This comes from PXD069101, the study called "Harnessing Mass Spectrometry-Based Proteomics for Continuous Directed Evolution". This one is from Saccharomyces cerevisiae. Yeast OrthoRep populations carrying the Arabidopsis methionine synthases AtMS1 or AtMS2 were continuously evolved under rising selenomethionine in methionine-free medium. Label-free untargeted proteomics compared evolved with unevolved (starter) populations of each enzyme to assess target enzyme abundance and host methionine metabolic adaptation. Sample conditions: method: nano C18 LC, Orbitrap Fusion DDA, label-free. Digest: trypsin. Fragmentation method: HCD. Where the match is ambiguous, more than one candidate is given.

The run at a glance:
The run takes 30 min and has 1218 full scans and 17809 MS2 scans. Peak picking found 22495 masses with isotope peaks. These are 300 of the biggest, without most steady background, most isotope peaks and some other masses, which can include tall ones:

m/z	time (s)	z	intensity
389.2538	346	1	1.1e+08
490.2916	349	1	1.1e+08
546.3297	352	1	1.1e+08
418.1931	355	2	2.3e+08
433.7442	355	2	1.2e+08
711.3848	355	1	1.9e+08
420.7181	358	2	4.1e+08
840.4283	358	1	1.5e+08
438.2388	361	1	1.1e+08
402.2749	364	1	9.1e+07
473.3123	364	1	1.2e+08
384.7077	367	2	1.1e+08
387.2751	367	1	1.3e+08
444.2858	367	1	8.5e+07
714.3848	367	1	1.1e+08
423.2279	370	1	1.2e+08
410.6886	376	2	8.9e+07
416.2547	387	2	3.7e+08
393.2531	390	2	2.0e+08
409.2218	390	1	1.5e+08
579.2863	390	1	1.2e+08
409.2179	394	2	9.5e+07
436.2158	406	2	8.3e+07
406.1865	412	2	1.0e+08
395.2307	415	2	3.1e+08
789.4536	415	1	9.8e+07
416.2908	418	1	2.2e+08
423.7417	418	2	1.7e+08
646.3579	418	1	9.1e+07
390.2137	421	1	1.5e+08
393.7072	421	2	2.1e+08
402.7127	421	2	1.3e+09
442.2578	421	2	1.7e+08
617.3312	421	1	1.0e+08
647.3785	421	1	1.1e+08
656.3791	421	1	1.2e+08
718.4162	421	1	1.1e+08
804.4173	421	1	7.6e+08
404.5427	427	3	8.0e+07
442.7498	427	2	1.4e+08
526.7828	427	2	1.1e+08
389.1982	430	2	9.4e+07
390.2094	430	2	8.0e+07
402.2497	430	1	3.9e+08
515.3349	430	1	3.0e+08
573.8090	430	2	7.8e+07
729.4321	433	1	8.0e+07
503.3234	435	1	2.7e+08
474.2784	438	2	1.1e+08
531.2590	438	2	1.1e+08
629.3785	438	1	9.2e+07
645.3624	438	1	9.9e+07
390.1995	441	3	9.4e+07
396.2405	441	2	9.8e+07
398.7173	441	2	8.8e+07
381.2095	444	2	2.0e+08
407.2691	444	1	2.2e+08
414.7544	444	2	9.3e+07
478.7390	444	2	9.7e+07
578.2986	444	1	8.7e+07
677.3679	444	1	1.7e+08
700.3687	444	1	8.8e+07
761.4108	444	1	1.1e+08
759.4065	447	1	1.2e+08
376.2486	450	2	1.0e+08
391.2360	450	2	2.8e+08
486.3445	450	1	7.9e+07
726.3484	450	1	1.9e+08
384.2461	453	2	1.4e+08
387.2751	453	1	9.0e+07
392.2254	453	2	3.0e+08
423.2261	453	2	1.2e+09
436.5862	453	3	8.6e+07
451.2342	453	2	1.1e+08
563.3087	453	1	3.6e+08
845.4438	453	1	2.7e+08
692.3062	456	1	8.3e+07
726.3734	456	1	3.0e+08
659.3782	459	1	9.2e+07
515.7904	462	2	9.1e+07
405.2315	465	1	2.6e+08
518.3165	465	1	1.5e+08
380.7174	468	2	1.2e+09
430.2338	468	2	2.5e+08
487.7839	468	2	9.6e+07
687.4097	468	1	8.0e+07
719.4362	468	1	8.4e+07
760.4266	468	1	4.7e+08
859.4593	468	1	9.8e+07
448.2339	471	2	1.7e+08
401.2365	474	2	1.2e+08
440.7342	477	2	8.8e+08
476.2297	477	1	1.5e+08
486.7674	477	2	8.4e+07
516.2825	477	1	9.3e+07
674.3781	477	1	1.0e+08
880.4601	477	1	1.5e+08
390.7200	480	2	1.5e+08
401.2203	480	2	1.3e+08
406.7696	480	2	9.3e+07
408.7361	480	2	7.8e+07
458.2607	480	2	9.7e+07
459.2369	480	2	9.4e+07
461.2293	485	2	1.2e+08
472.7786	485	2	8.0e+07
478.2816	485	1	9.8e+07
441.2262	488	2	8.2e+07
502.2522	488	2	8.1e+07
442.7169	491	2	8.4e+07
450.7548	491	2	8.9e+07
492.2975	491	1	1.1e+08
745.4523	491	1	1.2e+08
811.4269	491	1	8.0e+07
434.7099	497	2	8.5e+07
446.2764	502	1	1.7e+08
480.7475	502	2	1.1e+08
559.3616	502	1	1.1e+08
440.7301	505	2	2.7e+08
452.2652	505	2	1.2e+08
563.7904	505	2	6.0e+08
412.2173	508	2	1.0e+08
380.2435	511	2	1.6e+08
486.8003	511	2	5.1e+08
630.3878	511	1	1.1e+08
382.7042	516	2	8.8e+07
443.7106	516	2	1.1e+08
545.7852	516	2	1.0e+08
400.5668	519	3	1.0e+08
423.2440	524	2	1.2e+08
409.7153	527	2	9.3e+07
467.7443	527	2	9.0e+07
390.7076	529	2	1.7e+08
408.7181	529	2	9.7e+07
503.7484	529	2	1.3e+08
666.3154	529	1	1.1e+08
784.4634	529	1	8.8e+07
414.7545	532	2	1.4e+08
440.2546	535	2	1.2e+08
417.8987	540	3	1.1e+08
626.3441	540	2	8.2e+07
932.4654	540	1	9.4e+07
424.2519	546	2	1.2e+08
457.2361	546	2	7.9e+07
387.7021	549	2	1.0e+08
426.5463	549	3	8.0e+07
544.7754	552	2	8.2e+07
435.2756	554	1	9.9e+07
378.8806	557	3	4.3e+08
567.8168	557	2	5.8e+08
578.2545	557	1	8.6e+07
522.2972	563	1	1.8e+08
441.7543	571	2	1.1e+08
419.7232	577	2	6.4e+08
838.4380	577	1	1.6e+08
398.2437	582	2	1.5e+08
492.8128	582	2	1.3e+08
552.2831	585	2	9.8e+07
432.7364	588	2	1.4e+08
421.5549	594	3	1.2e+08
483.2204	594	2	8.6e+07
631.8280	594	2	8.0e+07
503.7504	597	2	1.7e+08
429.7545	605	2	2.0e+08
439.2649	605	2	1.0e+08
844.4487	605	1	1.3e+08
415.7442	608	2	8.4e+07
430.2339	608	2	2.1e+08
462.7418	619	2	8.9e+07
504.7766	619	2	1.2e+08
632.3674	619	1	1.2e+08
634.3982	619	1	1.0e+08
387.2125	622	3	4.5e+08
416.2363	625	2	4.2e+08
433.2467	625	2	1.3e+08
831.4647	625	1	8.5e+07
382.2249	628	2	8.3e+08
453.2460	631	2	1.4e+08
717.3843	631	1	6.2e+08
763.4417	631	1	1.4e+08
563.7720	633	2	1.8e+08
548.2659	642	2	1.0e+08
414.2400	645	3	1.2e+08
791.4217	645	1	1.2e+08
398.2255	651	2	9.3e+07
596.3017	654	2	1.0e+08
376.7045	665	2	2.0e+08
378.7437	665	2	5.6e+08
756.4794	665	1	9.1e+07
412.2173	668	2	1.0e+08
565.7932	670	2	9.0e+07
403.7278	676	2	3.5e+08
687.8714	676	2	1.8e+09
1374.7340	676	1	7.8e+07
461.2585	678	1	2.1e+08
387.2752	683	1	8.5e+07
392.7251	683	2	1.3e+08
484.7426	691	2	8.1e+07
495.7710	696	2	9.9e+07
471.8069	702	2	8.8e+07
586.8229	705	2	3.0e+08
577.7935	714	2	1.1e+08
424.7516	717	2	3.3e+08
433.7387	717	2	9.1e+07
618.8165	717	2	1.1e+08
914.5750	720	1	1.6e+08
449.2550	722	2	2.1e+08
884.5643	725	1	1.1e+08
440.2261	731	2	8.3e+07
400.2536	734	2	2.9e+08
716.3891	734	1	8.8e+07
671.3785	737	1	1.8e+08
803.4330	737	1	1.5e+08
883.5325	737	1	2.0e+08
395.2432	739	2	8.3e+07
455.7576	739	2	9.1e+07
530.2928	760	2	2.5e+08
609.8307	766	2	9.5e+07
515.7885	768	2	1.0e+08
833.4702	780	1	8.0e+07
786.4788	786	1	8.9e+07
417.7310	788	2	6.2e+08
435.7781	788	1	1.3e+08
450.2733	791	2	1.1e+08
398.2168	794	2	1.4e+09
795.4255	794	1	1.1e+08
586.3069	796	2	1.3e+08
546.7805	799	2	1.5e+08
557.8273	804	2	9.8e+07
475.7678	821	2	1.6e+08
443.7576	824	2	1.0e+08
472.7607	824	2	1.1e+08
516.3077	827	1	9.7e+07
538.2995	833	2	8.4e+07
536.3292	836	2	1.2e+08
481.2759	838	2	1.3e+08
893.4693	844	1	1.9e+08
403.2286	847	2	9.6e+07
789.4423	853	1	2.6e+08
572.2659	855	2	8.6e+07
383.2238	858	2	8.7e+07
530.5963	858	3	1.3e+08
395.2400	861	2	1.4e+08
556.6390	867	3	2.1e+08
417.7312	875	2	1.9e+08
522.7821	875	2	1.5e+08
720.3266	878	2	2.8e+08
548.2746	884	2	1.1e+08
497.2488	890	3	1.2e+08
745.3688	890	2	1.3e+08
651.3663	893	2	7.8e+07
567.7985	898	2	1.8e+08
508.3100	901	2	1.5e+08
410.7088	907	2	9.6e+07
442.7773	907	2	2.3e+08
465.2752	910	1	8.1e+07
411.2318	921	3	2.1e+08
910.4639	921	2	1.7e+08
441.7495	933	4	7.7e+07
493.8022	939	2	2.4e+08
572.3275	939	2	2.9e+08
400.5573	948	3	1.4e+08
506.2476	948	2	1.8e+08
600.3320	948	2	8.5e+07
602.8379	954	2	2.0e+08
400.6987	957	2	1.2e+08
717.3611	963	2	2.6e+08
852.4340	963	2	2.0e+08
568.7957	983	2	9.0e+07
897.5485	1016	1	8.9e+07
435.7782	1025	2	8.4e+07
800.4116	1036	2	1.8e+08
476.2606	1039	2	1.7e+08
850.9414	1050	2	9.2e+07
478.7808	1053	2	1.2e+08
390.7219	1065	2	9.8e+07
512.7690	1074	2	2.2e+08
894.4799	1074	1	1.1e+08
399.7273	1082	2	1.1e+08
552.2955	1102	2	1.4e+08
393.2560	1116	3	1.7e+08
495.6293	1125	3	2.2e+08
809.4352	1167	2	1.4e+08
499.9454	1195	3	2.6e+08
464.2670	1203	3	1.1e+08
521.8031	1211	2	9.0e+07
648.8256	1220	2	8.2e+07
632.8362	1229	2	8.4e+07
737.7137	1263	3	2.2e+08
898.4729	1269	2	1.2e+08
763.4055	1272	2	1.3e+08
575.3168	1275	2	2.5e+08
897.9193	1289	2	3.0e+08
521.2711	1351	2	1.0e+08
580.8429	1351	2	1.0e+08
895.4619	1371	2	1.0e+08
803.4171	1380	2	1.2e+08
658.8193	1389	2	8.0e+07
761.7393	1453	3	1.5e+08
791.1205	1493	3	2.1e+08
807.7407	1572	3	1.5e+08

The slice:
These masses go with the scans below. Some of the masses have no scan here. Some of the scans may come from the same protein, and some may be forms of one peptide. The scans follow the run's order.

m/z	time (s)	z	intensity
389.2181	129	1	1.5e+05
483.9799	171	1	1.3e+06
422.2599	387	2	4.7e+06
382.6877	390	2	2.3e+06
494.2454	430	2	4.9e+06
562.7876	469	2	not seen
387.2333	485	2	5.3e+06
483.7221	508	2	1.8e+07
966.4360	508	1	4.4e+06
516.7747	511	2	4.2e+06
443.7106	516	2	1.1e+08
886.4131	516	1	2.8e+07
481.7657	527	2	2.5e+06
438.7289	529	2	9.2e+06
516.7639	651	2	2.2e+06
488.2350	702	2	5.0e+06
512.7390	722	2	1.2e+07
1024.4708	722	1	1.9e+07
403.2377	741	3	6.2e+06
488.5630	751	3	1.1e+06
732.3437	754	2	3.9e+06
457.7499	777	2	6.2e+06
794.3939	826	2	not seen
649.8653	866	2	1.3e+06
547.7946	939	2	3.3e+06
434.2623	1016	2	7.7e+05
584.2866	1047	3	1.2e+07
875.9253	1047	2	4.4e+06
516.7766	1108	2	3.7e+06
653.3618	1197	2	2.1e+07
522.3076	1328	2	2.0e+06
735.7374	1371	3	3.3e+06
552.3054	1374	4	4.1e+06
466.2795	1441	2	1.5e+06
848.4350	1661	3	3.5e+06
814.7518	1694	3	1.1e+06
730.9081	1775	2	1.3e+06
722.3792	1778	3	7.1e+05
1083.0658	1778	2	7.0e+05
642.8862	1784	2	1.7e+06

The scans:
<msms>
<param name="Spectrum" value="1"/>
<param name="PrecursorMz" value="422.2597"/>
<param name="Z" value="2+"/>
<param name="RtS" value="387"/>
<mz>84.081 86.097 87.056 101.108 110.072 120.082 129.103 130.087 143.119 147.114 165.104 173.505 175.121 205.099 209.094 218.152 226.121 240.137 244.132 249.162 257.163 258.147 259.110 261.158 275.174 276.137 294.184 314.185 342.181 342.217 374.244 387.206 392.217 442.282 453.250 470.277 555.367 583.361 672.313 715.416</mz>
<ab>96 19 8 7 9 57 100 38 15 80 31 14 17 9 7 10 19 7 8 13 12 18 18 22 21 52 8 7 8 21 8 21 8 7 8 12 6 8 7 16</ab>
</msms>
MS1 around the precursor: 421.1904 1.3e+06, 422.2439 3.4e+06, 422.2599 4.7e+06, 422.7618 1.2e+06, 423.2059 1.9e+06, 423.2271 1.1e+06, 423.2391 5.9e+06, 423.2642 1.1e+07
Match: KGQGVINK (99%)
From: cAMP-dependent protein kinase regulatory subunit (BCY1, P07278)
Assigned peaks: y1-H2O = 129.103 | imm. K-NH3 = 84.081 | y1 = 147.114 | y1-NH3 = 130.087 | y2 = 261.158 | imm. L/I = 86.097 | y7 = 715.416 | b5 = 470.277 | y2-NH3 = 244.132 | imm. N = 87.056 | b6 = 583.361 | y3 = 374.244 | int GQGV = 342.181 | b5-NH3 = 453.250 | b3 = 314.185 | a5 = 442.282 | a1 = 101.108 | a6 = 555.367

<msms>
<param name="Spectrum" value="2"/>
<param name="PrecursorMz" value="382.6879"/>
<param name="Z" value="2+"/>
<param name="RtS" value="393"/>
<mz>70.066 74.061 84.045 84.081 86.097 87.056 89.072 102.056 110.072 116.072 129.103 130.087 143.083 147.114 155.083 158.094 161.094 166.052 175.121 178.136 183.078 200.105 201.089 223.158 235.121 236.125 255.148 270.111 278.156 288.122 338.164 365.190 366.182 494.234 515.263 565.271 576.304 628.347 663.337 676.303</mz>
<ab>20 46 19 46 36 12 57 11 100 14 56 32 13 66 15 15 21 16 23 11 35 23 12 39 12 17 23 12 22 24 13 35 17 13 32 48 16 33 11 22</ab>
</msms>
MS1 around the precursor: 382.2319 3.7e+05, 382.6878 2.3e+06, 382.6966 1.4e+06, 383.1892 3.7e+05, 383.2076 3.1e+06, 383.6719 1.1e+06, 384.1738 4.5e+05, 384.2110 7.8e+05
Match: AQAESMK (99%)
From: Small ribosomal subunit protein uS3 (RPS3, P05750)
Assigned peaks: y1 = 147.114 | y1-H2O = 129.103 | y5 = 565.271 | imm. K-NH3 = 84.081 | y3 = 365.190 | b2-NH3 = 183.078 | y1-NH3 = 130.087 | int AES = 288.122 | b2 = 200.105 | y2 = 278.156 | y6-NH3 = 676.303 | imm. E-H2O = 84.045 | y6-H2O(2+) = 338.164 | y4 = 494.234 | int AES-H2O = 270.111 | imm. E = 102.056

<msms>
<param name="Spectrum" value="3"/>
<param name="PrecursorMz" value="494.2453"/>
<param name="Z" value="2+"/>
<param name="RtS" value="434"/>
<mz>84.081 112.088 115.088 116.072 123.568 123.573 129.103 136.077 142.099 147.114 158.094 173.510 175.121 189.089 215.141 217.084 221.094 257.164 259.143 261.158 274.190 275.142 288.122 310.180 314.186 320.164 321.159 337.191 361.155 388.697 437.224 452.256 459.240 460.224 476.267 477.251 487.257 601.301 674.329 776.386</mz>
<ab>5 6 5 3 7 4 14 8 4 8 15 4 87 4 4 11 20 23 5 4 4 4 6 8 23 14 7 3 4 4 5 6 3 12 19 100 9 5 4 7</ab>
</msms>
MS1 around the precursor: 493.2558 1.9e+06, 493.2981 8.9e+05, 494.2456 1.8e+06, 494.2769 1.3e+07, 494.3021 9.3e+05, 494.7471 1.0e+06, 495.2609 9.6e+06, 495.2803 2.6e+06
Match: TDAVNPENK (90%)
From: Uncharacterized protein YMR196W (YMR196W, Q04336)
Assigned peaks: y1-H2O = 129.103 | b2 = 217.084 | y4 = 487.257 | y1 = 147.114 | b3 = 288.122 | imm. K-NH3 = 84.081 | y5 = 601.301 | y2 = 261.158 | a2 = 189.089

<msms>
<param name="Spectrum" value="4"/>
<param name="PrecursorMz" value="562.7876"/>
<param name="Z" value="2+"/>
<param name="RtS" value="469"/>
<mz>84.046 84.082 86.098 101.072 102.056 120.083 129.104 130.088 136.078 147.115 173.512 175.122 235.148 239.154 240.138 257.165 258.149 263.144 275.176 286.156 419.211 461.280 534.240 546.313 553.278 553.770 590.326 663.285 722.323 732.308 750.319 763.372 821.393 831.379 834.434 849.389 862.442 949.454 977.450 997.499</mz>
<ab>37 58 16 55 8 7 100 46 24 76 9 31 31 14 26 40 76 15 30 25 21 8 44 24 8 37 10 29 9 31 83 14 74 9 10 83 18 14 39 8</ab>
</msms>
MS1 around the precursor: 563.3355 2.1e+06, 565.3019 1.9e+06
Match: VYVNSQADTK (60%)
From: Imidazole glycerol phosphate synthase hisHF (HIS7, P33734), if the peptide is right
Assigned peaks: y1 = 147.115 | imm. K-NH3 = 84.082 | imm. Q = 101.072 | y1-NH3 = 130.088 | imm. Q-NH3 = 84.046 | precursor-H2O(2+) = 553.770 | a2 = 235.148 | imm. Y = 136.078 | y8 = 862.442 | b2 = 263.144 | y7 = 763.372

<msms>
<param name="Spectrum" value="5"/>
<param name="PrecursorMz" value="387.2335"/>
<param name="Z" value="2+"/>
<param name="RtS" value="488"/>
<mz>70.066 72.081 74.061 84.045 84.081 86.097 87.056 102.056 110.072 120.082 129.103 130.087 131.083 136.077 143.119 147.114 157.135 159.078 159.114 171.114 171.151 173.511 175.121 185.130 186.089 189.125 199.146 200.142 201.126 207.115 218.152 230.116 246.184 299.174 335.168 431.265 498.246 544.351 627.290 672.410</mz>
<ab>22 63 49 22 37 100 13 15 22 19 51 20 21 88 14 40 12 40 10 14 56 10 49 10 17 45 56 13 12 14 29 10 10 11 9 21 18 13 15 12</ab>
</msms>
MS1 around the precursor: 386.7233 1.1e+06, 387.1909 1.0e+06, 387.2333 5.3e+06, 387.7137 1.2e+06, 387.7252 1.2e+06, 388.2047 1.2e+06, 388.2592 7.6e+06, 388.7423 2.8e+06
Match: TGALANVK (99%)
From: Cell wall mannoprotein PST1 (PST1, Q12355)
Assigned peaks: imm. L/I = 86.097 | imm. V = 72.081 | y1-H2O = 129.103 | a1 = 74.061 | b2 = 159.078 | y1 = 147.114 | imm. K-NH3 = 84.081 | a2 = 131.083 | y4 = 431.265 | y1-NH3 = 130.087 | imm. N = 87.056 | y5 = 544.351 | y7 = 672.410 | int LAN = 299.174 | b3 = 230.116 | y2 = 246.184

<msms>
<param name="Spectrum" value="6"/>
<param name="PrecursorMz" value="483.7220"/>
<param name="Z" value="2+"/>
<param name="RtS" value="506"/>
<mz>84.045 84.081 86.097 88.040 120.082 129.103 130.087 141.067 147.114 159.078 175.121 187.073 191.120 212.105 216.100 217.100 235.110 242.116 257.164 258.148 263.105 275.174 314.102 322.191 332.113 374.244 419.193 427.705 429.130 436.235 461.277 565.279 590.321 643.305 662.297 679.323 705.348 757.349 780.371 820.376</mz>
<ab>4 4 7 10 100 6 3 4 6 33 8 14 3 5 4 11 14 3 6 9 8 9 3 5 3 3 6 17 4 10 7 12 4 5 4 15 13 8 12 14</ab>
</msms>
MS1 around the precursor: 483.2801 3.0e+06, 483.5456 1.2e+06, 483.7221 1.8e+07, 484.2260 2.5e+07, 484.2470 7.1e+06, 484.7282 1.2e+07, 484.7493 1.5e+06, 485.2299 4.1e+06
Match: DATNENFR (99%)
From: Small ribosomal subunit protein eS4B (RPS4B, P0CX36)
Assigned peaks: imm. F = 120.082 | a2 = 159.078 | y5 = 679.323 | b2 = 187.073 | y6 = 780.371 | y4 = 565.279 | y3 = 436.235 | a1 = 88.040 | y1 = 175.121 | y2 = 322.191 | imm. E-H2O = 84.045 | y5-NH3 = 662.297 | int TN = 216.100

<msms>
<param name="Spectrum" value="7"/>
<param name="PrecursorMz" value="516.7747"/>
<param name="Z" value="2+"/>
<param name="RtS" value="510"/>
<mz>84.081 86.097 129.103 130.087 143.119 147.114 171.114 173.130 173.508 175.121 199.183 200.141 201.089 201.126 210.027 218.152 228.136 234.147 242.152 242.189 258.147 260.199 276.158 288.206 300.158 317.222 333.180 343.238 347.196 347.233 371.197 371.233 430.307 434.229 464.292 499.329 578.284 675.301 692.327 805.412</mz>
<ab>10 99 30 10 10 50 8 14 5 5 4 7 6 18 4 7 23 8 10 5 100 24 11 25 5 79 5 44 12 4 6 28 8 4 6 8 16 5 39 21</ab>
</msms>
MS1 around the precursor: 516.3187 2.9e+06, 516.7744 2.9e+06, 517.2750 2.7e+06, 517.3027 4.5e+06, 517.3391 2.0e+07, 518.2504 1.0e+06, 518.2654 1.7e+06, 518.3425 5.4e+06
Match: GGIINGSTGEK (99%)
From: Protein ARG5,6, mitochondrial (ARG5,6, Q01217)
Assigned peaks: y2-H2O = 258.147 | imm. L/I = 86.097 | y1 = 147.114 | y7 = 692.327 | y1-H2O = 129.103 | b3 = 228.136 | y8 = 805.412 | y6 = 578.284 | y2 = 276.158 | int GI-CO = 143.119 | imm. K-NH3 = 84.081 | y1-NH3 = 130.087 | int GI = 171.114 | a3 = 200.141 | y3 = 333.180 | y7-NH3 = 675.301 | y4 = 434.229

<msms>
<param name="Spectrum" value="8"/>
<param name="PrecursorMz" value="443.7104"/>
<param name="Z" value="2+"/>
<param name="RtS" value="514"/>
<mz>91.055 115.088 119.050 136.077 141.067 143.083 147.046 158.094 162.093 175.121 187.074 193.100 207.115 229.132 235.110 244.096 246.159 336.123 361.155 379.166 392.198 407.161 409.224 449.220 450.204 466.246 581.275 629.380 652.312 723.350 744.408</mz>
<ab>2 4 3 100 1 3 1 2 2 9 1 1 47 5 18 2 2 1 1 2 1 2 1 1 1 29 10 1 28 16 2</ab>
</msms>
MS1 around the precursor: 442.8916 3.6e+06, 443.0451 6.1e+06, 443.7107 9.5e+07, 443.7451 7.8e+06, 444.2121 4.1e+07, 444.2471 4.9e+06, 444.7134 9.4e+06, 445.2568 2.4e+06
Match: YAADGYAR (99%)
From: Pyruvate decarboxylase isozyme 1 (PDC1, P06169) (or a close relative)
Assigned peaks: imm. Y = 136.077 | a2 = 207.115 | y4 = 466.246 | y6 = 652.312 | b2 = 235.110 | y7 = 723.350 | y5 = 581.275 | y1 = 175.121 | y2-NH3 = 229.132 | int AA-CO = 115.088 | int AA = 143.083 | y2 = 246.159 | y1-NH3 = 158.094 | int ADGY = 407.161 | int ADG = 244.096 | y4-NH3 = 449.220 | int DGY = 336.123 | y3 = 409.224 | int AD = 187.074 | y3-NH3 = 392.198

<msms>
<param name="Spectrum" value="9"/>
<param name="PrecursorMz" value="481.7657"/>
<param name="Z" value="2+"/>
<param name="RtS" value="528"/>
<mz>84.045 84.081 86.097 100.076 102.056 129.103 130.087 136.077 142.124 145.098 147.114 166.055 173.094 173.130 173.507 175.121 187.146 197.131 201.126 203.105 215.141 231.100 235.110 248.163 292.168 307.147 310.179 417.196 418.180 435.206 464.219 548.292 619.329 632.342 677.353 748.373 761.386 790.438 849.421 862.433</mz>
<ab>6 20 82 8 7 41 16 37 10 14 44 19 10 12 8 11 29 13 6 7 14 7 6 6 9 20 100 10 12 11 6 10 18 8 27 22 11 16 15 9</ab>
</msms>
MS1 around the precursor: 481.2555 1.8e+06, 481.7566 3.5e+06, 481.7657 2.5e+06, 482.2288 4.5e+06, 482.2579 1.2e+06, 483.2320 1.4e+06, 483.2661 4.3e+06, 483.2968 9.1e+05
Match: ATLSENVTK (99%)
From: UPF0587 protein YCR090C (YCR090C, P25654)
Assigned peaks: imm. L/I = 86.097 | y1 = 147.114 | y1-H2O = 129.103 | y6 = 677.353 | imm. K-NH3 = 84.081 | y1-NH3 = 130.087 | y7 = 790.438 | a2 = 145.098 | b2 = 173.094 | imm. E = 102.056 | y2 = 248.163 | imm. E-H2O = 84.045

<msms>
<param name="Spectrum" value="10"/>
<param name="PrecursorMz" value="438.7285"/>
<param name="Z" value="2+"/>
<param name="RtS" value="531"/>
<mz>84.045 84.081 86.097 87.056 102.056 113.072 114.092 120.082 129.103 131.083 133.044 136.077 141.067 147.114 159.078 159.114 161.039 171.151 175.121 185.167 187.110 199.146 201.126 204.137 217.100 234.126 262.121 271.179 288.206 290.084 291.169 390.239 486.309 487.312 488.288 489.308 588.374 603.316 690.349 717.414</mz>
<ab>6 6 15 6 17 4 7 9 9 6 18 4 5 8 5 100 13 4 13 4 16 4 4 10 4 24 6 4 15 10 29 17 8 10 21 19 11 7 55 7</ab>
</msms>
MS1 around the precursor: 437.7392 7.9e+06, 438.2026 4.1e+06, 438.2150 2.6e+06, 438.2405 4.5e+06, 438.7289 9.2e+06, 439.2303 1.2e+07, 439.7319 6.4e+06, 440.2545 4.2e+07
Match: SVSDAELR (99%)
From: Cell division control protein 48 (CDC48, P25694)
Assigned peaks: a2 = 159.114 | y6 = 690.349 | y4 = 488.288 | imm. E = 102.056 | b2 = 187.110 | imm. L/I = 86.097 | y2 = 288.206 | y1 = 175.121 | y5 = 603.316 | imm. E-H2O = 84.045 | y2-NH3 = 271.179

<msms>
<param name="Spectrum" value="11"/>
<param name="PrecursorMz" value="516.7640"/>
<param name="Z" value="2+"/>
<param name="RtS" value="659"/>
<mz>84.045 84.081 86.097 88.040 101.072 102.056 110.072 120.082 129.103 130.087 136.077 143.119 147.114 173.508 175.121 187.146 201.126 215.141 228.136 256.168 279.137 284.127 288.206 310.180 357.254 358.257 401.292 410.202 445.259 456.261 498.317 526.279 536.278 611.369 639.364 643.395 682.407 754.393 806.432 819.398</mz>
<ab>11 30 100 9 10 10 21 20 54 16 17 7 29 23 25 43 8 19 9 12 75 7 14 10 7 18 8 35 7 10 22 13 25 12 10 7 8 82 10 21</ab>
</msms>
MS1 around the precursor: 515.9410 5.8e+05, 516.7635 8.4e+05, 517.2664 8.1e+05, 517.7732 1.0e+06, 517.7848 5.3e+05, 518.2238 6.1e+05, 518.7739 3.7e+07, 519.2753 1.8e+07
Match: TNDFVPPSR (90%)
From: Branchpoint-bridging protein (MSL5, Q12186)
Assigned peaks: y1 = 175.121 | imm. F = 120.082 | y4 = 456.261 | imm. D = 88.040

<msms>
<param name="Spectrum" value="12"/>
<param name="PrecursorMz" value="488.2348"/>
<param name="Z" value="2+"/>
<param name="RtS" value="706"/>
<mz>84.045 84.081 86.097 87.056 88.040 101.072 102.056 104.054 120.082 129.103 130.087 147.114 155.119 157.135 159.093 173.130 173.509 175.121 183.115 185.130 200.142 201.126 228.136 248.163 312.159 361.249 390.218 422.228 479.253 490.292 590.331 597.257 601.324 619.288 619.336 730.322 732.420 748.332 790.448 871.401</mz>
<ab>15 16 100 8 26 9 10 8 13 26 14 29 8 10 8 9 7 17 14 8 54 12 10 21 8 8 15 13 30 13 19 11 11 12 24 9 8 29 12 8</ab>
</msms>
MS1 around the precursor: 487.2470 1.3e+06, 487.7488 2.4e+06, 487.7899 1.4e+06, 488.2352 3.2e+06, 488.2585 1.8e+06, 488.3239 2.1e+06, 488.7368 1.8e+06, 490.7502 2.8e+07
Match: NLENDGWK (99%)
From: Imidazole glycerol phosphate synthase hisHF (HIS7, P33734)
Assigned peaks: imm. L/I = 86.097 | a2 = 200.142 | y6 = 748.332 | y1 = 147.114 | y1-H2O = 129.103 | imm. D = 88.040 | imm. K-NH3 = 84.081 | y3 = 390.218 | imm. E-H2O = 84.045 | y1-NH3 = 130.087 | y5 = 619.288 | imm. E = 102.056 | b2 = 228.136 | y6-H2O = 730.322 | imm. W = 159.093 | a1 = 87.056

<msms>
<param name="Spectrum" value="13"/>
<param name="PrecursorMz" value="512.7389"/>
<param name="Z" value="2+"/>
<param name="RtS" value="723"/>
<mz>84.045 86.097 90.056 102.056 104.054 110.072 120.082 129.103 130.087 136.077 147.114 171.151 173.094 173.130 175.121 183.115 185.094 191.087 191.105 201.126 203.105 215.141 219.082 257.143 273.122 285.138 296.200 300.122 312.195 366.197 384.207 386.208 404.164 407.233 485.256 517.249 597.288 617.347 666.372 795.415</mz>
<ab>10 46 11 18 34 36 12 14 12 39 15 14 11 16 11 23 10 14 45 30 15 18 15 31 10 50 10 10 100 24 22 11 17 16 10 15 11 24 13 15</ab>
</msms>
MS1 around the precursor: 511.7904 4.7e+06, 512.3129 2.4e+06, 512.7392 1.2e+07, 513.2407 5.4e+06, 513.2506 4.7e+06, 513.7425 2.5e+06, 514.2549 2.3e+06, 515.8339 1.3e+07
Match: MSANISETTA (99%)
From: Pyruvate decarboxylase isozyme 1 (PDC1, P06169) (or a close relative)
Assigned peaks: imm. L/I = 86.097 | y2 = 191.105 | imm. M = 104.054 | imm. E = 102.056 | b4 = 404.164 | b5 = 517.249 | b2 = 219.082 | a2 = 191.087 | int SANI = 386.208 | y1 = 90.056 | y2-H2O = 173.094 | int SAN = 273.122 | imm. E-H2O = 84.045

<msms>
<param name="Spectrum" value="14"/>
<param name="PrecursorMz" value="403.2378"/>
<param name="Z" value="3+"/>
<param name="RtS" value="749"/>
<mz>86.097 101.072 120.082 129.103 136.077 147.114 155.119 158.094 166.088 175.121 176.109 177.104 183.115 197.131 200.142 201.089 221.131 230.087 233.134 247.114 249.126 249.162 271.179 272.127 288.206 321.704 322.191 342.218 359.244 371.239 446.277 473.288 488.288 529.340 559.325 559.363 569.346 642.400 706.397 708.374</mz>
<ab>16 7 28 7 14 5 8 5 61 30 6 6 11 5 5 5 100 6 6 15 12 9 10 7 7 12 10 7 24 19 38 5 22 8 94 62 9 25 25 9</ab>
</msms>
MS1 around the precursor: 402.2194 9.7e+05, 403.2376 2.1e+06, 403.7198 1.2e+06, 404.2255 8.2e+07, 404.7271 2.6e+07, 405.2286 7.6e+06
Match: NLALVSHGGAIR (90%)
From: Broad-specificity phosphatase YOR283W (YOR283W, Q12040)
Assigned peaks: y1 = 175.121 | y3 = 359.244 | imm. L/I = 86.097 | a3 = 271.179 | y2 = 288.206 | y3-NH3 = 342.218 | y1-NH3 = 158.094 | y5 = 473.288 | a2 = 200.142

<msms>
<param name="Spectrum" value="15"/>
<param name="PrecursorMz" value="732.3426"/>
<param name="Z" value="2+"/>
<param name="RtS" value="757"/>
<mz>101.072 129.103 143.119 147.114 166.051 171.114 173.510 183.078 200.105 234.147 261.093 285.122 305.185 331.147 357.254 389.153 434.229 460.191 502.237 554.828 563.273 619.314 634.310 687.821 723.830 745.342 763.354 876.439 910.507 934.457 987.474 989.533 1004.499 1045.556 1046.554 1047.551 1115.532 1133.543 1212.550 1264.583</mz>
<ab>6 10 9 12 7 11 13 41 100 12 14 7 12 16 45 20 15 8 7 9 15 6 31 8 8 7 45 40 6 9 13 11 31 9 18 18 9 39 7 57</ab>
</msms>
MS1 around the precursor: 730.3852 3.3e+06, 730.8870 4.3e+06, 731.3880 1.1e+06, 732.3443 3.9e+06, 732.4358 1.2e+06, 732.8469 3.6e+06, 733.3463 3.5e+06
Match: AQMEQLEAEEASK (99%)
From: Protein LSO2 (LSO2, Q3E772)
Assigned peaks: b2 = 200.105 | y11 = 1264.583 | y7 = 763.354 | b2-NH3 = 183.078 | y8 = 876.439 | y10 = 1133.543 | y6 = 634.310 | y9 = 1004.499 | int QME = 389.153 | b3 = 331.147 | y5 = 563.273 | y4 = 434.229 | int ME = 261.093 | y9-NH3 = 987.474 | y3 = 305.185 | y2 = 234.147 | y1 = 147.114 | y1-H2O = 129.103 | y10-H2O = 1115.532 | b4 = 460.191 | y12-H2O(2+) = 687.821 | precursor-NH3(2+) = 723.830 | y7-H2O = 745.342 | int MEQL = 502.237 | imm. Q = 101.072

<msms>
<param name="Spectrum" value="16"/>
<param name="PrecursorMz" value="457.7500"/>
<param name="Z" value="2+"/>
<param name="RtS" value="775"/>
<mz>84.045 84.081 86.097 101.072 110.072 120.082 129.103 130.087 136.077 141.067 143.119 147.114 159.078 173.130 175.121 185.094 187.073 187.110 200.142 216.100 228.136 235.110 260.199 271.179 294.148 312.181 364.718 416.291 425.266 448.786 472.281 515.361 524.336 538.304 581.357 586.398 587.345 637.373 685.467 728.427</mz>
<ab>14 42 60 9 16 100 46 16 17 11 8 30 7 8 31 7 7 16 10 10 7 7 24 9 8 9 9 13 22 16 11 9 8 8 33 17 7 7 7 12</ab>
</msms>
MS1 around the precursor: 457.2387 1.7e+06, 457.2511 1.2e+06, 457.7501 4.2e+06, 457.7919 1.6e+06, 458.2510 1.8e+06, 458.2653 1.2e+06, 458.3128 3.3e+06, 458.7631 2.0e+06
Match: ADFGVIHR (99%)
From: Threonine--tRNA ligase, cytoplasmic (THS1, P04801)
Assigned peaks: imm. F = 120.082 | imm. L/I = 86.097 | y5 = 581.357 | y1 = 175.121 | y3 = 425.266 | imm. H = 110.072 | y6 = 728.427 | y2 = 312.181 | y6(2+) = 364.718 | y4 = 524.336 | a2 = 159.078 | b2 = 187.073

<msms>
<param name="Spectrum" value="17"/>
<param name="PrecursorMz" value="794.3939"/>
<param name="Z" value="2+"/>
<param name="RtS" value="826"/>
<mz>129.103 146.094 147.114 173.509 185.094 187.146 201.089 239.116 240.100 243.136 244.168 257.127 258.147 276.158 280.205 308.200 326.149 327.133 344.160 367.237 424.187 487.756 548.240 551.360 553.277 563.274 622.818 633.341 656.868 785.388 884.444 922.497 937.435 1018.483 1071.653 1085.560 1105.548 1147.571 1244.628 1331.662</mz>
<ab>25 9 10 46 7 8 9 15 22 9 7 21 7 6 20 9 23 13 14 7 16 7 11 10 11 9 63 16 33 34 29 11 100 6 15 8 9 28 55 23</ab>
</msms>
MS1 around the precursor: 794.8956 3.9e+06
Match: QQSPPIPNYSAEEK (99%)
From: Imidazole glycerol phosphate synthase hisHF (HIS7, P33734)
Assigned peaks: y8 = 937.435 | y11(2+) = 622.818 | y11 = 1244.628 | precursor-H2O(2+) = 785.388 | y10 = 1147.571 | y1-H2O = 129.103 | y12 = 1331.662 | b3-H2O = 326.149 | b2-NH3 = 240.100 | b2 = 257.127 | b4-NH3 = 424.187 | b6-H2O = 633.341 | b2-H2O = 239.116 | b3 = 344.160 | b3-NH3 = 327.133 | y1 = 147.114 | int AE = 201.089 | int PPI = 308.200 | y5 = 563.274 | y2-H2O = 258.147 | int SP = 185.094 | y2 = 276.158

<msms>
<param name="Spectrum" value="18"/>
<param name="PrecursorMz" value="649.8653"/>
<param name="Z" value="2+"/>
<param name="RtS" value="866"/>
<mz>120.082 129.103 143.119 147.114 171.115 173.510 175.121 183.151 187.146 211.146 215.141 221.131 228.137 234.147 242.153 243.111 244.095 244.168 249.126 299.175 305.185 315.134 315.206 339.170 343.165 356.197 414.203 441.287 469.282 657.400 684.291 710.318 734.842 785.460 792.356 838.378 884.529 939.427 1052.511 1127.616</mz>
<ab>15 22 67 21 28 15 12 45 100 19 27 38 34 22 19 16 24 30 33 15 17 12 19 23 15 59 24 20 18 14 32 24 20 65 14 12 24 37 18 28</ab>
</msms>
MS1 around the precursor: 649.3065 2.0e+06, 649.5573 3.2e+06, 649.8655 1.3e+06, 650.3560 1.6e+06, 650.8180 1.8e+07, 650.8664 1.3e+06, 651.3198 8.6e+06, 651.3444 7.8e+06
Match: LEQQDANVILR (25%)
From: Class E vacuolar protein-sorting machinery protein HSE1 (HSE1, P38753), if the peptide is right
Assigned peaks: a2 = 215.141 | y1 = 175.121

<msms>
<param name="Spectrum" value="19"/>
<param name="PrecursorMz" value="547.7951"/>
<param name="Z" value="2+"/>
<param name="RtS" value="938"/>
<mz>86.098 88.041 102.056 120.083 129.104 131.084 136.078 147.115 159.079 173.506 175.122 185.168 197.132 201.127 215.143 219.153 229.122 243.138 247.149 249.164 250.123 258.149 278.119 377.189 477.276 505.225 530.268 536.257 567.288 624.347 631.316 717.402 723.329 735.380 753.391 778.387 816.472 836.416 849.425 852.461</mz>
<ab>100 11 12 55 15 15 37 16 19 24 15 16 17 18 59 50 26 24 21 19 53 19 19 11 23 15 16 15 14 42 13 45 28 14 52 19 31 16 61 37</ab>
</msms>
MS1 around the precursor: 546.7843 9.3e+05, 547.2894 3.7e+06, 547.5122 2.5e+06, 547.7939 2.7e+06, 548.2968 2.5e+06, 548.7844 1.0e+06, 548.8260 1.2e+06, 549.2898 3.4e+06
Match: ELVEFSSGVK (99%)
From: ATP synthase subunit alpha, mitochondrial (ATP1, P07251)
Assigned peaks: imm. L/I = 86.098 | a2 = 215.143 | imm. F = 120.083 | y7 = 753.391 | y6 = 624.347 | y8 = 852.461 | b2 = 243.138 | y5 = 477.276 | y1 = 147.115 | y1-H2O = 129.104 | y7-H2O = 735.380 | a1 = 102.056

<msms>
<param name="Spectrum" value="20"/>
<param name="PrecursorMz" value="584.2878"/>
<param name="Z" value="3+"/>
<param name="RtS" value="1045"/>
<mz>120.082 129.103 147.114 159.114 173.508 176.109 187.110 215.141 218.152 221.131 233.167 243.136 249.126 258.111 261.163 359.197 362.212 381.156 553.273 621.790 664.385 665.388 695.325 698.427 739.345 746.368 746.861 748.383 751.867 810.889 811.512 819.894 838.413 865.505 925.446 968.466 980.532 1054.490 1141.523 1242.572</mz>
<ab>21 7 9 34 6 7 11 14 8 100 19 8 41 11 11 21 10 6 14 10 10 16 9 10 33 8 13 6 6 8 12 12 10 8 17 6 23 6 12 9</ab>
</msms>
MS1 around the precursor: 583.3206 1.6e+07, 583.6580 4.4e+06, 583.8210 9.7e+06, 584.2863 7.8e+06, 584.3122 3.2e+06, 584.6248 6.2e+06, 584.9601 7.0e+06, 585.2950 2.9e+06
Match: TFLFTSESVGEGHPDK (99%)
From: S-adenosylmethionine synthase 2 (SAM2, P19358) (or a close relative)
Assigned peaks: a2 = 221.131 | b2 = 249.126 | int SV-CO = 159.114 | y7 = 739.345 | imm. F = 120.082 | y3 = 359.197 | int FL-CO = 233.167 | y9 = 925.446 | y5 = 553.273 | y11 = 1141.523 | int FL = 261.163 | int SV = 187.110 | y12(2+) = 621.790 | y8 = 838.413 | b3 = 362.212 | y13(2+) = 695.325 | y1 = 147.114 | y12 = 1242.572 | y1-H2O = 129.103 | y10 = 1054.490 | y14(2+) = 751.867 | int GEGH = 381.156

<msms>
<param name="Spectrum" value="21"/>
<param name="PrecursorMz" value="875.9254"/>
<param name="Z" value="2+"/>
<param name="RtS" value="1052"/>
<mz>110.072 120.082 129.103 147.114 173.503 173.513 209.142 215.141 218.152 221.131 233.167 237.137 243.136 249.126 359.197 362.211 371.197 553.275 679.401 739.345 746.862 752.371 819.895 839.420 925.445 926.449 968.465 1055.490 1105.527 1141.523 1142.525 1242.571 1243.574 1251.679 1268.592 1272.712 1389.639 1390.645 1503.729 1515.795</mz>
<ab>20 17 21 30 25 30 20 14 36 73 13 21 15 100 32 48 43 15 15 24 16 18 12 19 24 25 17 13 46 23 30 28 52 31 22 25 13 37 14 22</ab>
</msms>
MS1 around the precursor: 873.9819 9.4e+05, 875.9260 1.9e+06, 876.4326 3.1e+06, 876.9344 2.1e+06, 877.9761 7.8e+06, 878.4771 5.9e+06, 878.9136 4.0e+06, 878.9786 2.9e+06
The same neutral mass as scan 20, at another charge and at about the same time. The peaks in common include that scan's b3, y1, y3, y5, y7, y9, y11 and y12.
Match: TFLFTSESVGEGHPDK (99%)
From: S-adenosylmethionine synthase 2 (SAM2, P19358) (or a close relative)
Assigned peaks: b2 = 249.126 | a2 = 221.131 | b3 = 362.211 | y3 = 359.197 | y11+i = 1142.525 | y1 = 147.114 | y12 = 1242.571 | y9+i = 926.449 | y9 = 925.445 | y7 = 739.345 | y11 = 1141.523 | y1-H2O = 129.103 | imm. H = 110.072 | imm. F = 120.082 | y5 = 553.275 | y13 = 1389.639

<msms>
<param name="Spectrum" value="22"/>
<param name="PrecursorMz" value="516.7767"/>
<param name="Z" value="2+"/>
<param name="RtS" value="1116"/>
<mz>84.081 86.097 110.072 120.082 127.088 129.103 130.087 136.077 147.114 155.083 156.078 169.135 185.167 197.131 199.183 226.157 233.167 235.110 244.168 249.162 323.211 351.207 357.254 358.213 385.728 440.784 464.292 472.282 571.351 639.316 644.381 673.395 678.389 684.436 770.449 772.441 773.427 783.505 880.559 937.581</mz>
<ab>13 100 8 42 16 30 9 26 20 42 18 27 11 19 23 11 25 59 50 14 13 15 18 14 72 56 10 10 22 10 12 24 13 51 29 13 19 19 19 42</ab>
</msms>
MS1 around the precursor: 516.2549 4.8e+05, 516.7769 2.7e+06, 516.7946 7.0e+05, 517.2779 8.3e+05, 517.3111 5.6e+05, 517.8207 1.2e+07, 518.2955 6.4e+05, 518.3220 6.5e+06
Match: DFPGLEGVAK (50%)
From: Threonine--tRNA ligase, cytoplasmic (THS1, P04801), if the peptide is right
Assigned peaks: imm. L/I = 86.097 | y8(2+) = 385.728 | a2 = 235.110 | imm. F = 120.082 | y1-H2O = 129.103 | y8 = 770.449 | y7 = 673.395 | y1 = 147.114 | imm. K-NH3 = 84.081 | y1-NH3 = 130.087

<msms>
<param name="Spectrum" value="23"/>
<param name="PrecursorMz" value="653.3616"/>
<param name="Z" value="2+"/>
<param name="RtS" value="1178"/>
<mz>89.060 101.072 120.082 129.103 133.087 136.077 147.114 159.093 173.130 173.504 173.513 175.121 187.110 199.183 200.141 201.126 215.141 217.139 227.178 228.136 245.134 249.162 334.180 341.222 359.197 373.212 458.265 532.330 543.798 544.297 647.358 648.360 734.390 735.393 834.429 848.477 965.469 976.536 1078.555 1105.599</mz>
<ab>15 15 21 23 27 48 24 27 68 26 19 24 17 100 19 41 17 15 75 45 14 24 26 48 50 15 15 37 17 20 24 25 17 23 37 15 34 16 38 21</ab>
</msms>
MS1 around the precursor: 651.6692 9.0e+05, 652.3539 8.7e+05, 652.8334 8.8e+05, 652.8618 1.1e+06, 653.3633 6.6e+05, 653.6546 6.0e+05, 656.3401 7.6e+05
Match: SLTFSNVVVPDK (90%)
From: Transcriptional modulator WTM1 (WTM1, Q12363)
Assigned peaks: a2 = 173.130 | y3 = 359.197 | b2 = 201.126 | y1 = 147.114 | y1-H2O = 129.103 | imm. F = 120.082 | y10 = 1105.599 | y10-H2O(2+) = 544.297 | y4 = 458.265

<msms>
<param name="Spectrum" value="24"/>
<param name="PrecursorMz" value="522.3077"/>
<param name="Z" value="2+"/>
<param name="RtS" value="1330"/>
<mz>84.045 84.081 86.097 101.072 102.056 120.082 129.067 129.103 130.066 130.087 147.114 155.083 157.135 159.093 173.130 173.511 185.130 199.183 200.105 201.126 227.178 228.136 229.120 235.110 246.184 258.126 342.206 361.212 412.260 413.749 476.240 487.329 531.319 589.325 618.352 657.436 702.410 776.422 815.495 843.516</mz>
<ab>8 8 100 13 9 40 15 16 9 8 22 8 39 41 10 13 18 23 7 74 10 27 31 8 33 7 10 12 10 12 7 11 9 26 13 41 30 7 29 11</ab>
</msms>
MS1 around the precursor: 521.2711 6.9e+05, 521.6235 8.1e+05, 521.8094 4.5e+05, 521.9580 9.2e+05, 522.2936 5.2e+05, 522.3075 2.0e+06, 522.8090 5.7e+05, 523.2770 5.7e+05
Match: DIIILDDVK (99%)
From: Protein LSM12 (LSM12, P38828)
Assigned peaks: imm. L/I = 86.097 | a2 = 201.126 | y2 = 246.184 | b2 = 229.120 | y6 = 702.410 | y7 = 815.495 | y5 = 589.325 | int II-CO = 199.183 | y1 = 147.114 | y1-H2O = 129.103 | y3 = 361.212 | int II = 227.178 | b3 = 342.206 | y1-NH3 = 130.087 | imm. K-NH3 = 84.081 | y4 = 476.240

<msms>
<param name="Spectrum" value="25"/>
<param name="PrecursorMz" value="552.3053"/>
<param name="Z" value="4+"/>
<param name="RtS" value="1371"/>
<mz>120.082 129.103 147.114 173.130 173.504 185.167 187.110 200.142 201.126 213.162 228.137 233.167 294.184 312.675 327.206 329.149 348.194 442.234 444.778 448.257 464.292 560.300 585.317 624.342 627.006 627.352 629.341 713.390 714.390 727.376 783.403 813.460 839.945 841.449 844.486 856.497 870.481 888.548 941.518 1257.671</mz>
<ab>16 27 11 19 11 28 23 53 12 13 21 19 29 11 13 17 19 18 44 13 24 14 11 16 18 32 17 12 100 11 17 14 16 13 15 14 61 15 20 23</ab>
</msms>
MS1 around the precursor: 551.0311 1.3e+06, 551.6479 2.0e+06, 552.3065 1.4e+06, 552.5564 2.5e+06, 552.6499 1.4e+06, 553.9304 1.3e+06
Match: NLVSLINGHPYLEVAHVSSR selected as M+1 (90%)
From: Protein ARG5,6, mitochondrial (ARG5,6, Q01217)
Assigned peaks: b16-H2O(2+) = 870.481 | a2 = 200.142 | y11 = 1257.671 | b2 = 228.137 | y17(3+) = 627.006 | y11(2+) = 629.341 | y14(2+) = 783.403 | y15(2+) = 839.945 | y15(3+) = 560.300 | y4 = 448.257 | b3 = 327.206 | y5 = 585.317

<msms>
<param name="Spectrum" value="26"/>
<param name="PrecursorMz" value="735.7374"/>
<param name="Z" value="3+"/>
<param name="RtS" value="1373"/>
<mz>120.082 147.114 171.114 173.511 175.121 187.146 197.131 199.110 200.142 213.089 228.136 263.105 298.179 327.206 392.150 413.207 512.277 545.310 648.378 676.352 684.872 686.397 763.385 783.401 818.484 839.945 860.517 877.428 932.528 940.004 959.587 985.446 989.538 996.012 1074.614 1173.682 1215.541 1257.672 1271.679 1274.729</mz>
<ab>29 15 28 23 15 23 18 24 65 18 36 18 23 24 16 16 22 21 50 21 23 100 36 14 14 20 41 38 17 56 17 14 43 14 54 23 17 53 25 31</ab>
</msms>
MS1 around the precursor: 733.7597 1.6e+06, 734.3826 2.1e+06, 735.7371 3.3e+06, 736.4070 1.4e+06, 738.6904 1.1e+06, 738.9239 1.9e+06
Match: NLVSLINGHPYLEVAHVSSR (90%)
From: Protein ARG5,6, mitochondrial (ARG5,6, Q01217)
Assigned peaks: a2 = 200.142 | y17(2+) = 940.004 | y11 = 1257.672 | y18(2+) = 989.538 | b2 = 228.136 | b3 = 327.206 | y15(2+) = 839.945 | y1 = 175.121 | y14(2+) = 783.401

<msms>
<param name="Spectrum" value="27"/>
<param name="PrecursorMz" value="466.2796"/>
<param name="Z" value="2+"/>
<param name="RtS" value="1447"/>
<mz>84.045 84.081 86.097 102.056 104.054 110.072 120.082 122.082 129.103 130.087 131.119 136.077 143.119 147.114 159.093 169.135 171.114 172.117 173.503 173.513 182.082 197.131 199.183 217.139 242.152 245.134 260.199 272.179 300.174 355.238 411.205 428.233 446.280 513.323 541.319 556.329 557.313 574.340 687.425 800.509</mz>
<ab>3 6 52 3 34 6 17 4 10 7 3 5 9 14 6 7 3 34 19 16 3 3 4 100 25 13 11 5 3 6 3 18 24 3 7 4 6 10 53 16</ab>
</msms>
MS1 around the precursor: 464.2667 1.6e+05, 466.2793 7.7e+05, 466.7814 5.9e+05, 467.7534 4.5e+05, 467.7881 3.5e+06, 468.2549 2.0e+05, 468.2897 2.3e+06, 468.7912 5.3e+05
Match: MILQWLK (99%)
From: Broad-specificity phosphatase YOR283W (YOR283W, Q12040)
Assigned peaks: a2 = 217.139 | y5 = 687.425 | imm. L/I = 86.097 | imm. M = 104.054 | int LQ = 242.152 | y3 = 446.280 | int LQW = 428.233 | y6 = 800.509 | y1 = 147.114 | b2 = 245.134 | y2 = 260.199 | y4 = 574.340 | y1-H2O = 129.103 | int ILQW = 541.319 | y1-NH3 = 130.087 | y4-NH3 = 557.313 | imm. K-NH3 = 84.081 | int ILQ = 355.238 | imm. W = 159.093 | int WL-CO = 272.179 | y4-H2O = 556.329 | imm. Q-NH3 = 84.045 | int WL = 300.174

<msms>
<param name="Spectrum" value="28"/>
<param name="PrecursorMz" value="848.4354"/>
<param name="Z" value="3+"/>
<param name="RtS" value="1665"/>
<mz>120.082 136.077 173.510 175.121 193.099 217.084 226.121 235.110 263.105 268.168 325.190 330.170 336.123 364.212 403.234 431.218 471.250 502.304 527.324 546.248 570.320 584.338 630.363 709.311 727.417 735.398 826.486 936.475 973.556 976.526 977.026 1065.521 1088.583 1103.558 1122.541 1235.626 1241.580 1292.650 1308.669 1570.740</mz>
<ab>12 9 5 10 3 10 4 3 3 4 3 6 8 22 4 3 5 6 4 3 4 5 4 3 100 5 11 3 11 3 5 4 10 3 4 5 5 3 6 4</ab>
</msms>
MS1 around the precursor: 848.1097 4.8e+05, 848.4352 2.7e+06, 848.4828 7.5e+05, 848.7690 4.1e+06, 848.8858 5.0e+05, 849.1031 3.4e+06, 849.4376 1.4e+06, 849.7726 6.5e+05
Match: TDITDYKVEGIGYDFVPQVLDR (99%)
From: Cystathionine beta-synthase (CYS4, P32582)
Assigned peaks: y6 = 727.417 | y6(2+) = 364.212 | imm. F = 120.082 | y8 = 973.556 | y7 = 826.486 | y9 = 1088.583 | b2 = 217.084 | y1 = 175.121 | imm. Y = 136.077 | int GYD = 336.123 | y11 = 1308.669 | y4 = 502.304 | b3 = 330.170 | b11 = 1235.626 | b10 = 1122.541 | b14 = 1570.740 | int PQ = 226.121 | y5 = 630.363 | y3 = 403.234 | b9 = 1065.521 | int DF = 263.105 | b12 = 1292.650 | int DF-CO = 235.110 | b4 = 431.218 | b5 = 546.248 | b6 = 709.311 | int VPQ = 325.190 | b8 = 936.475

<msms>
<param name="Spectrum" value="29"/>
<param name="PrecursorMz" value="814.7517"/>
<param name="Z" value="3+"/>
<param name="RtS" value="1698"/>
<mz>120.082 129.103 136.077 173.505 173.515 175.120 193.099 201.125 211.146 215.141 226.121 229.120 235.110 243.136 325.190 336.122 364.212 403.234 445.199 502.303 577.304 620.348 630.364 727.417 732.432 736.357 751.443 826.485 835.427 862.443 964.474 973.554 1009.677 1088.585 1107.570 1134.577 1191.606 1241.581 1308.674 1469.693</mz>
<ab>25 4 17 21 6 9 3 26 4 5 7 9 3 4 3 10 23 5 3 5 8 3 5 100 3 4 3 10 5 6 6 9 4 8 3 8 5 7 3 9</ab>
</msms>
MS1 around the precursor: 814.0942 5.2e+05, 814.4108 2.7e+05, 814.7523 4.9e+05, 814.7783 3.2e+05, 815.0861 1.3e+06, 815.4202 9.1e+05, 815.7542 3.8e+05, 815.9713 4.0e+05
Relative to scan 28, the neutral mass is about 101.05 Da lighter. Shared peaks include that scan's y4, y5, y6, y6(2+), y7, y8, y9 and y11. Moved by the same mass: scan 28's b3 to 229.120 (b2 here), b5 to 445.199 (b4 here), b8 to 835.427 (b7 here), b9 to 964.474 (b8 here), b11 to 1134.577 (b10 here).
Match: DITDYKVEGIGYDFVPQVLDR (99%)
From: Cystathionine beta-synthase (CYS4, P32582)
Assigned peaks: y6 = 727.417 | a2 = 201.125 | imm. F = 120.082 | y6(2+) = 364.212 | imm. Y = 136.077 | y7 = 826.485 | int GYD = 336.122 | y1 = 175.120 | y8 = 973.554 | b13 = 1469.693 | b2 = 229.120 | y9 = 1088.585 | b10 = 1134.577 | int PQ = 226.121 | b8 = 964.474 | b11 = 1191.606 | y3 = 403.234 | int IT = 215.141 | y4 = 502.303 | b7 = 835.427 | y5 = 630.364 | b6 = 736.357 | int VPQ = 325.190 | y11 = 1308.674 | b4 = 445.199 | y19(2+) = 1107.570

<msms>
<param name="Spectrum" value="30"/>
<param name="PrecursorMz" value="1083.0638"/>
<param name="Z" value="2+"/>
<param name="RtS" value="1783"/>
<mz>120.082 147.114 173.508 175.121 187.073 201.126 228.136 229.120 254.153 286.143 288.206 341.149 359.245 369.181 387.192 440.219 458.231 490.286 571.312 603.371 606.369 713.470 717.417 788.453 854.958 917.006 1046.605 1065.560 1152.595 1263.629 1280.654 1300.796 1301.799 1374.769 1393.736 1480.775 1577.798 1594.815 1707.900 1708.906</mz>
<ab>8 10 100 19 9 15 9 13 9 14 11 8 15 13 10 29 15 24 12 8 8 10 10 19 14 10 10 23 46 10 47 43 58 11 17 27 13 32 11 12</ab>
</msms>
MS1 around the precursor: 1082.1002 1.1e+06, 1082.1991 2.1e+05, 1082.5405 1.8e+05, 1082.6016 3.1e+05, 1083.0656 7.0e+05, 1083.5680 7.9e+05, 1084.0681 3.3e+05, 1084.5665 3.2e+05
Match: DAVTALNSLQSNYANIMAIR (99%)
From: Folylpolyglutamate synthase (MET7, Q08645)
Assigned peaks: y11 = 1280.654 | y10 = 1152.595 | y14 = 1594.815 | b5-H2O = 440.219 | y13 = 1480.775 | y4 = 490.286 | y9 = 1065.560 | y1 = 175.121 | y7 = 788.453 | y12 = 1393.736 | b5 = 458.231 | int VT = 201.126 | y3 = 359.245 | b3 = 286.143 | b4-H2O = 369.181 | y14-NH3 = 1577.798 | b6 = 571.312 | y15+i = 1708.906 | y2 = 288.206 | y15 = 1707.900 | y6 = 717.417 | y11-NH3 = 1263.629 | b4 = 387.192 | b2 = 187.073 | int LN = 228.136 | y5 = 603.371

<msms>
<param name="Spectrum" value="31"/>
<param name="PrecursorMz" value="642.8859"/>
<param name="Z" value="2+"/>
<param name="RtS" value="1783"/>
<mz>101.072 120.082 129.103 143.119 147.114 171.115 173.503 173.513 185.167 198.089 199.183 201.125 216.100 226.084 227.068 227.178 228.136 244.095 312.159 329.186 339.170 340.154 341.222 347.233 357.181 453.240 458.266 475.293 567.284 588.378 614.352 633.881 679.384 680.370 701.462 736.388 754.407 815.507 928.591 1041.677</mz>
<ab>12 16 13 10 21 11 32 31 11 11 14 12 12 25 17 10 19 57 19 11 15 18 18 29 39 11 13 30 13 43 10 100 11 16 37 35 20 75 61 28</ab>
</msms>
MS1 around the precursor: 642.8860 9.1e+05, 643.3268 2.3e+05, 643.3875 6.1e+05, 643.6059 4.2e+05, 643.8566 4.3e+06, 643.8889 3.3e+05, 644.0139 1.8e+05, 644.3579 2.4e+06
Match: QDILNLIQSLK (99%)
From: Choline kinase (CKI1, P20485)
Assigned peaks: precursor-H2O(2+) = 633.881 | y7 = 815.507 | y8 = 928.591 | b2 = 244.095 | y5 = 588.378 | b3 = 357.181 | y6 = 701.462 | y4 = 475.293 | y3 = 347.233 | y9 = 1041.677 | b2-H2O = 226.084 | y1 = 147.114 | int LN = 228.136 | b3-NH3 = 340.154 | int ILN = 341.222 | b2-NH3 = 227.068 | b6-NH3 = 680.370 | b3-H2O = 339.170 | int IL-CO = 199.183 | y1-H2O = 129.103 | b5-NH3 = 567.284 | y4-NH3 = 458.266 | a1 = 101.072 | a2 = 216.100 | int SL = 201.125 | b4-NH3 = 453.240 | a3 = 329.186 | b6-H2O = 679.384 | int IL = 227.178

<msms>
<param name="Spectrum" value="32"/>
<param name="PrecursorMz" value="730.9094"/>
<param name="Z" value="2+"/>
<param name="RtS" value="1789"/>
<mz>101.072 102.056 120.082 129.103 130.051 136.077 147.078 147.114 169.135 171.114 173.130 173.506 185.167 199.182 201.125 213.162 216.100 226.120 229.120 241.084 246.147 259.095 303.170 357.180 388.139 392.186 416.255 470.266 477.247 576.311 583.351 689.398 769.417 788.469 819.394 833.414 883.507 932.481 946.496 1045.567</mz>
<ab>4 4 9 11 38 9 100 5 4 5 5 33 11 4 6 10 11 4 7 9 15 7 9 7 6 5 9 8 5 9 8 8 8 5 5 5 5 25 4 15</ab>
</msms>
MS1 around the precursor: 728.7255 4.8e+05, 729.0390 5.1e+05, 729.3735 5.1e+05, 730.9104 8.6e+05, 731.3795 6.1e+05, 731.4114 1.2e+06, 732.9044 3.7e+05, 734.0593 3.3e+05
Match: IVEQLADYLIGVQ (99%)
From: Profilin (PFY1, P07274)
Assigned peaks: y1 = 147.078 | y1-NH3 = 130.051 | b8 = 932.481 | y2 = 246.147 | b9 = 1045.567 | a2 = 185.167 | b2 = 213.162 | y3 = 303.170 | y4 = 416.255 | imm. Y = 136.077 | b4 = 470.266 | b7 = 769.417 | b5 = 583.351 | y2-NH3 = 229.120 | int VEQ = 357.180 | int IG = 171.114 | int DYL = 392.186 | imm. E = 102.056 | imm. Q = 101.072

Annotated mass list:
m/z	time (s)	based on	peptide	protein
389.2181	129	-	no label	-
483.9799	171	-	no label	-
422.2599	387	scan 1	KGQGVINK	BCY1
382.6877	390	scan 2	AQAESMK	RPS3
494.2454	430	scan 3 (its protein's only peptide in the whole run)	TDAVNPENK	YMR196W (rests on one peptide)
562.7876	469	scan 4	VYVNSQADTK (uncertain)	HIS7, if the peptide is right
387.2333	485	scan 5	TGALANVK	PST1
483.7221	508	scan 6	DATNENFR	RPS4B
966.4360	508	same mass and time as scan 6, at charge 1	DATNENFR	RPS4B
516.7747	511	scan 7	GGIINGSTGEK	ARG5,6
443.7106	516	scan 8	YAADGYAR	PDC1 (or a close relative)
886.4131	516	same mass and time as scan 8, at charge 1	YAADGYAR	PDC1 (or a close relative)
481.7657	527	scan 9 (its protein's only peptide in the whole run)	ATLSENVTK	YCR090C (rests on one peptide)
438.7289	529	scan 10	SVSDAELR	CDC48
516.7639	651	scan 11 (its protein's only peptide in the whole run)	TNDFVPPSR	MSL5 (rests on one peptide)
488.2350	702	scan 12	NLENDGWK	HIS7
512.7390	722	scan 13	MSANISETTA	PDC1 (or a close relative)
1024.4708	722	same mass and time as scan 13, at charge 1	MSANISETTA	PDC1 (or a close relative)
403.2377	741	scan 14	NLALVSHGGAIR	YOR283W
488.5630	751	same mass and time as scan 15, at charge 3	AQMEQLEAEEASK	LSO2
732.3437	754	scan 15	AQMEQLEAEEASK	LSO2
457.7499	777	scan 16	ADFGVIHR	THS1
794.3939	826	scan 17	QQSPPIPNYSAEEK	HIS7
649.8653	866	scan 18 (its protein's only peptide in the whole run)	LEQQDANVILR (only a guess)	HSE1, if the peptide is right (rests on one peptide)
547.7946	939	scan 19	ELVEFSSGVK	ATP1
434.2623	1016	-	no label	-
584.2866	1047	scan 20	TFLFTSESVGEGHPDK	SAM2 (or a close relative)
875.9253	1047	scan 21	TFLFTSESVGEGHPDK	SAM2 (or a close relative)
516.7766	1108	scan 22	DFPGLEGVAK (uncertain)	THS1, if the peptide is right
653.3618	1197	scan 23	SLTFSNVVVPDK	WTM1
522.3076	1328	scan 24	DIIILDDVK	LSM12
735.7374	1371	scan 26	NLVSLINGHPYLEVAHVSSR	ARG5,6
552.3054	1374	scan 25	NLVSLINGHPYLEVAHVSSR selected as M+1	ARG5,6
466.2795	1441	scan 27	MILQWLK	YOR283W
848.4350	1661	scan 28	TDITDYKVEGIGYDFVPQVLDR	CYS4
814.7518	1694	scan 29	DITDYKVEGIGYDFVPQVLDR	CYS4
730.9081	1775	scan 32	IVEQLADYLIGVQ	PFY1
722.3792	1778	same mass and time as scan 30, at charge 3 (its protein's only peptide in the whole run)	DAVTALNSLQSNYANIMAIR	MET7 (rests on one peptide)
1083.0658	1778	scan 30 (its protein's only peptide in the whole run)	DAVTALNSLQSNYANIMAIR	MET7 (rests on one peptide)
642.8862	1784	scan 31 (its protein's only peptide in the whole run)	QDILNLIQSLK	CKI1 (rests on one peptide)

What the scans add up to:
- Scans 7, 25 and 26: 2 peptides of Protein ARG5,6, mitochondrial (ARG5,6, Q01217). These scans cover residues 273-283 and 555-574 of its 863 residues.
- Scans 8 and 13: 2 peptides of Pyruvate decarboxylase isozyme 1 (PDC1, P06169). These scans cover residues 56-63 and 128-137 of its 563 residues. Each could also come from a close relative.
- Scans 12 and 17: 2 peptides of Imidazole glycerol phosphate synthase hisHF (HIS7, P33734). These scans cover residues 160-167 and 211-224 of its 552 residues. Scan 4 may belong here too.
- Scans 14 and 27: 2 peptides of Broad-specificity phosphatase YOR283W (YOR283W, Q12040). These scans cover residues 160-178 of its 230 residues.
- Scans 28 and 29: 2 peptides of Cystathionine beta-synthase (CYS4, P32582). These scans cover residues 236-257 of its 507 residues.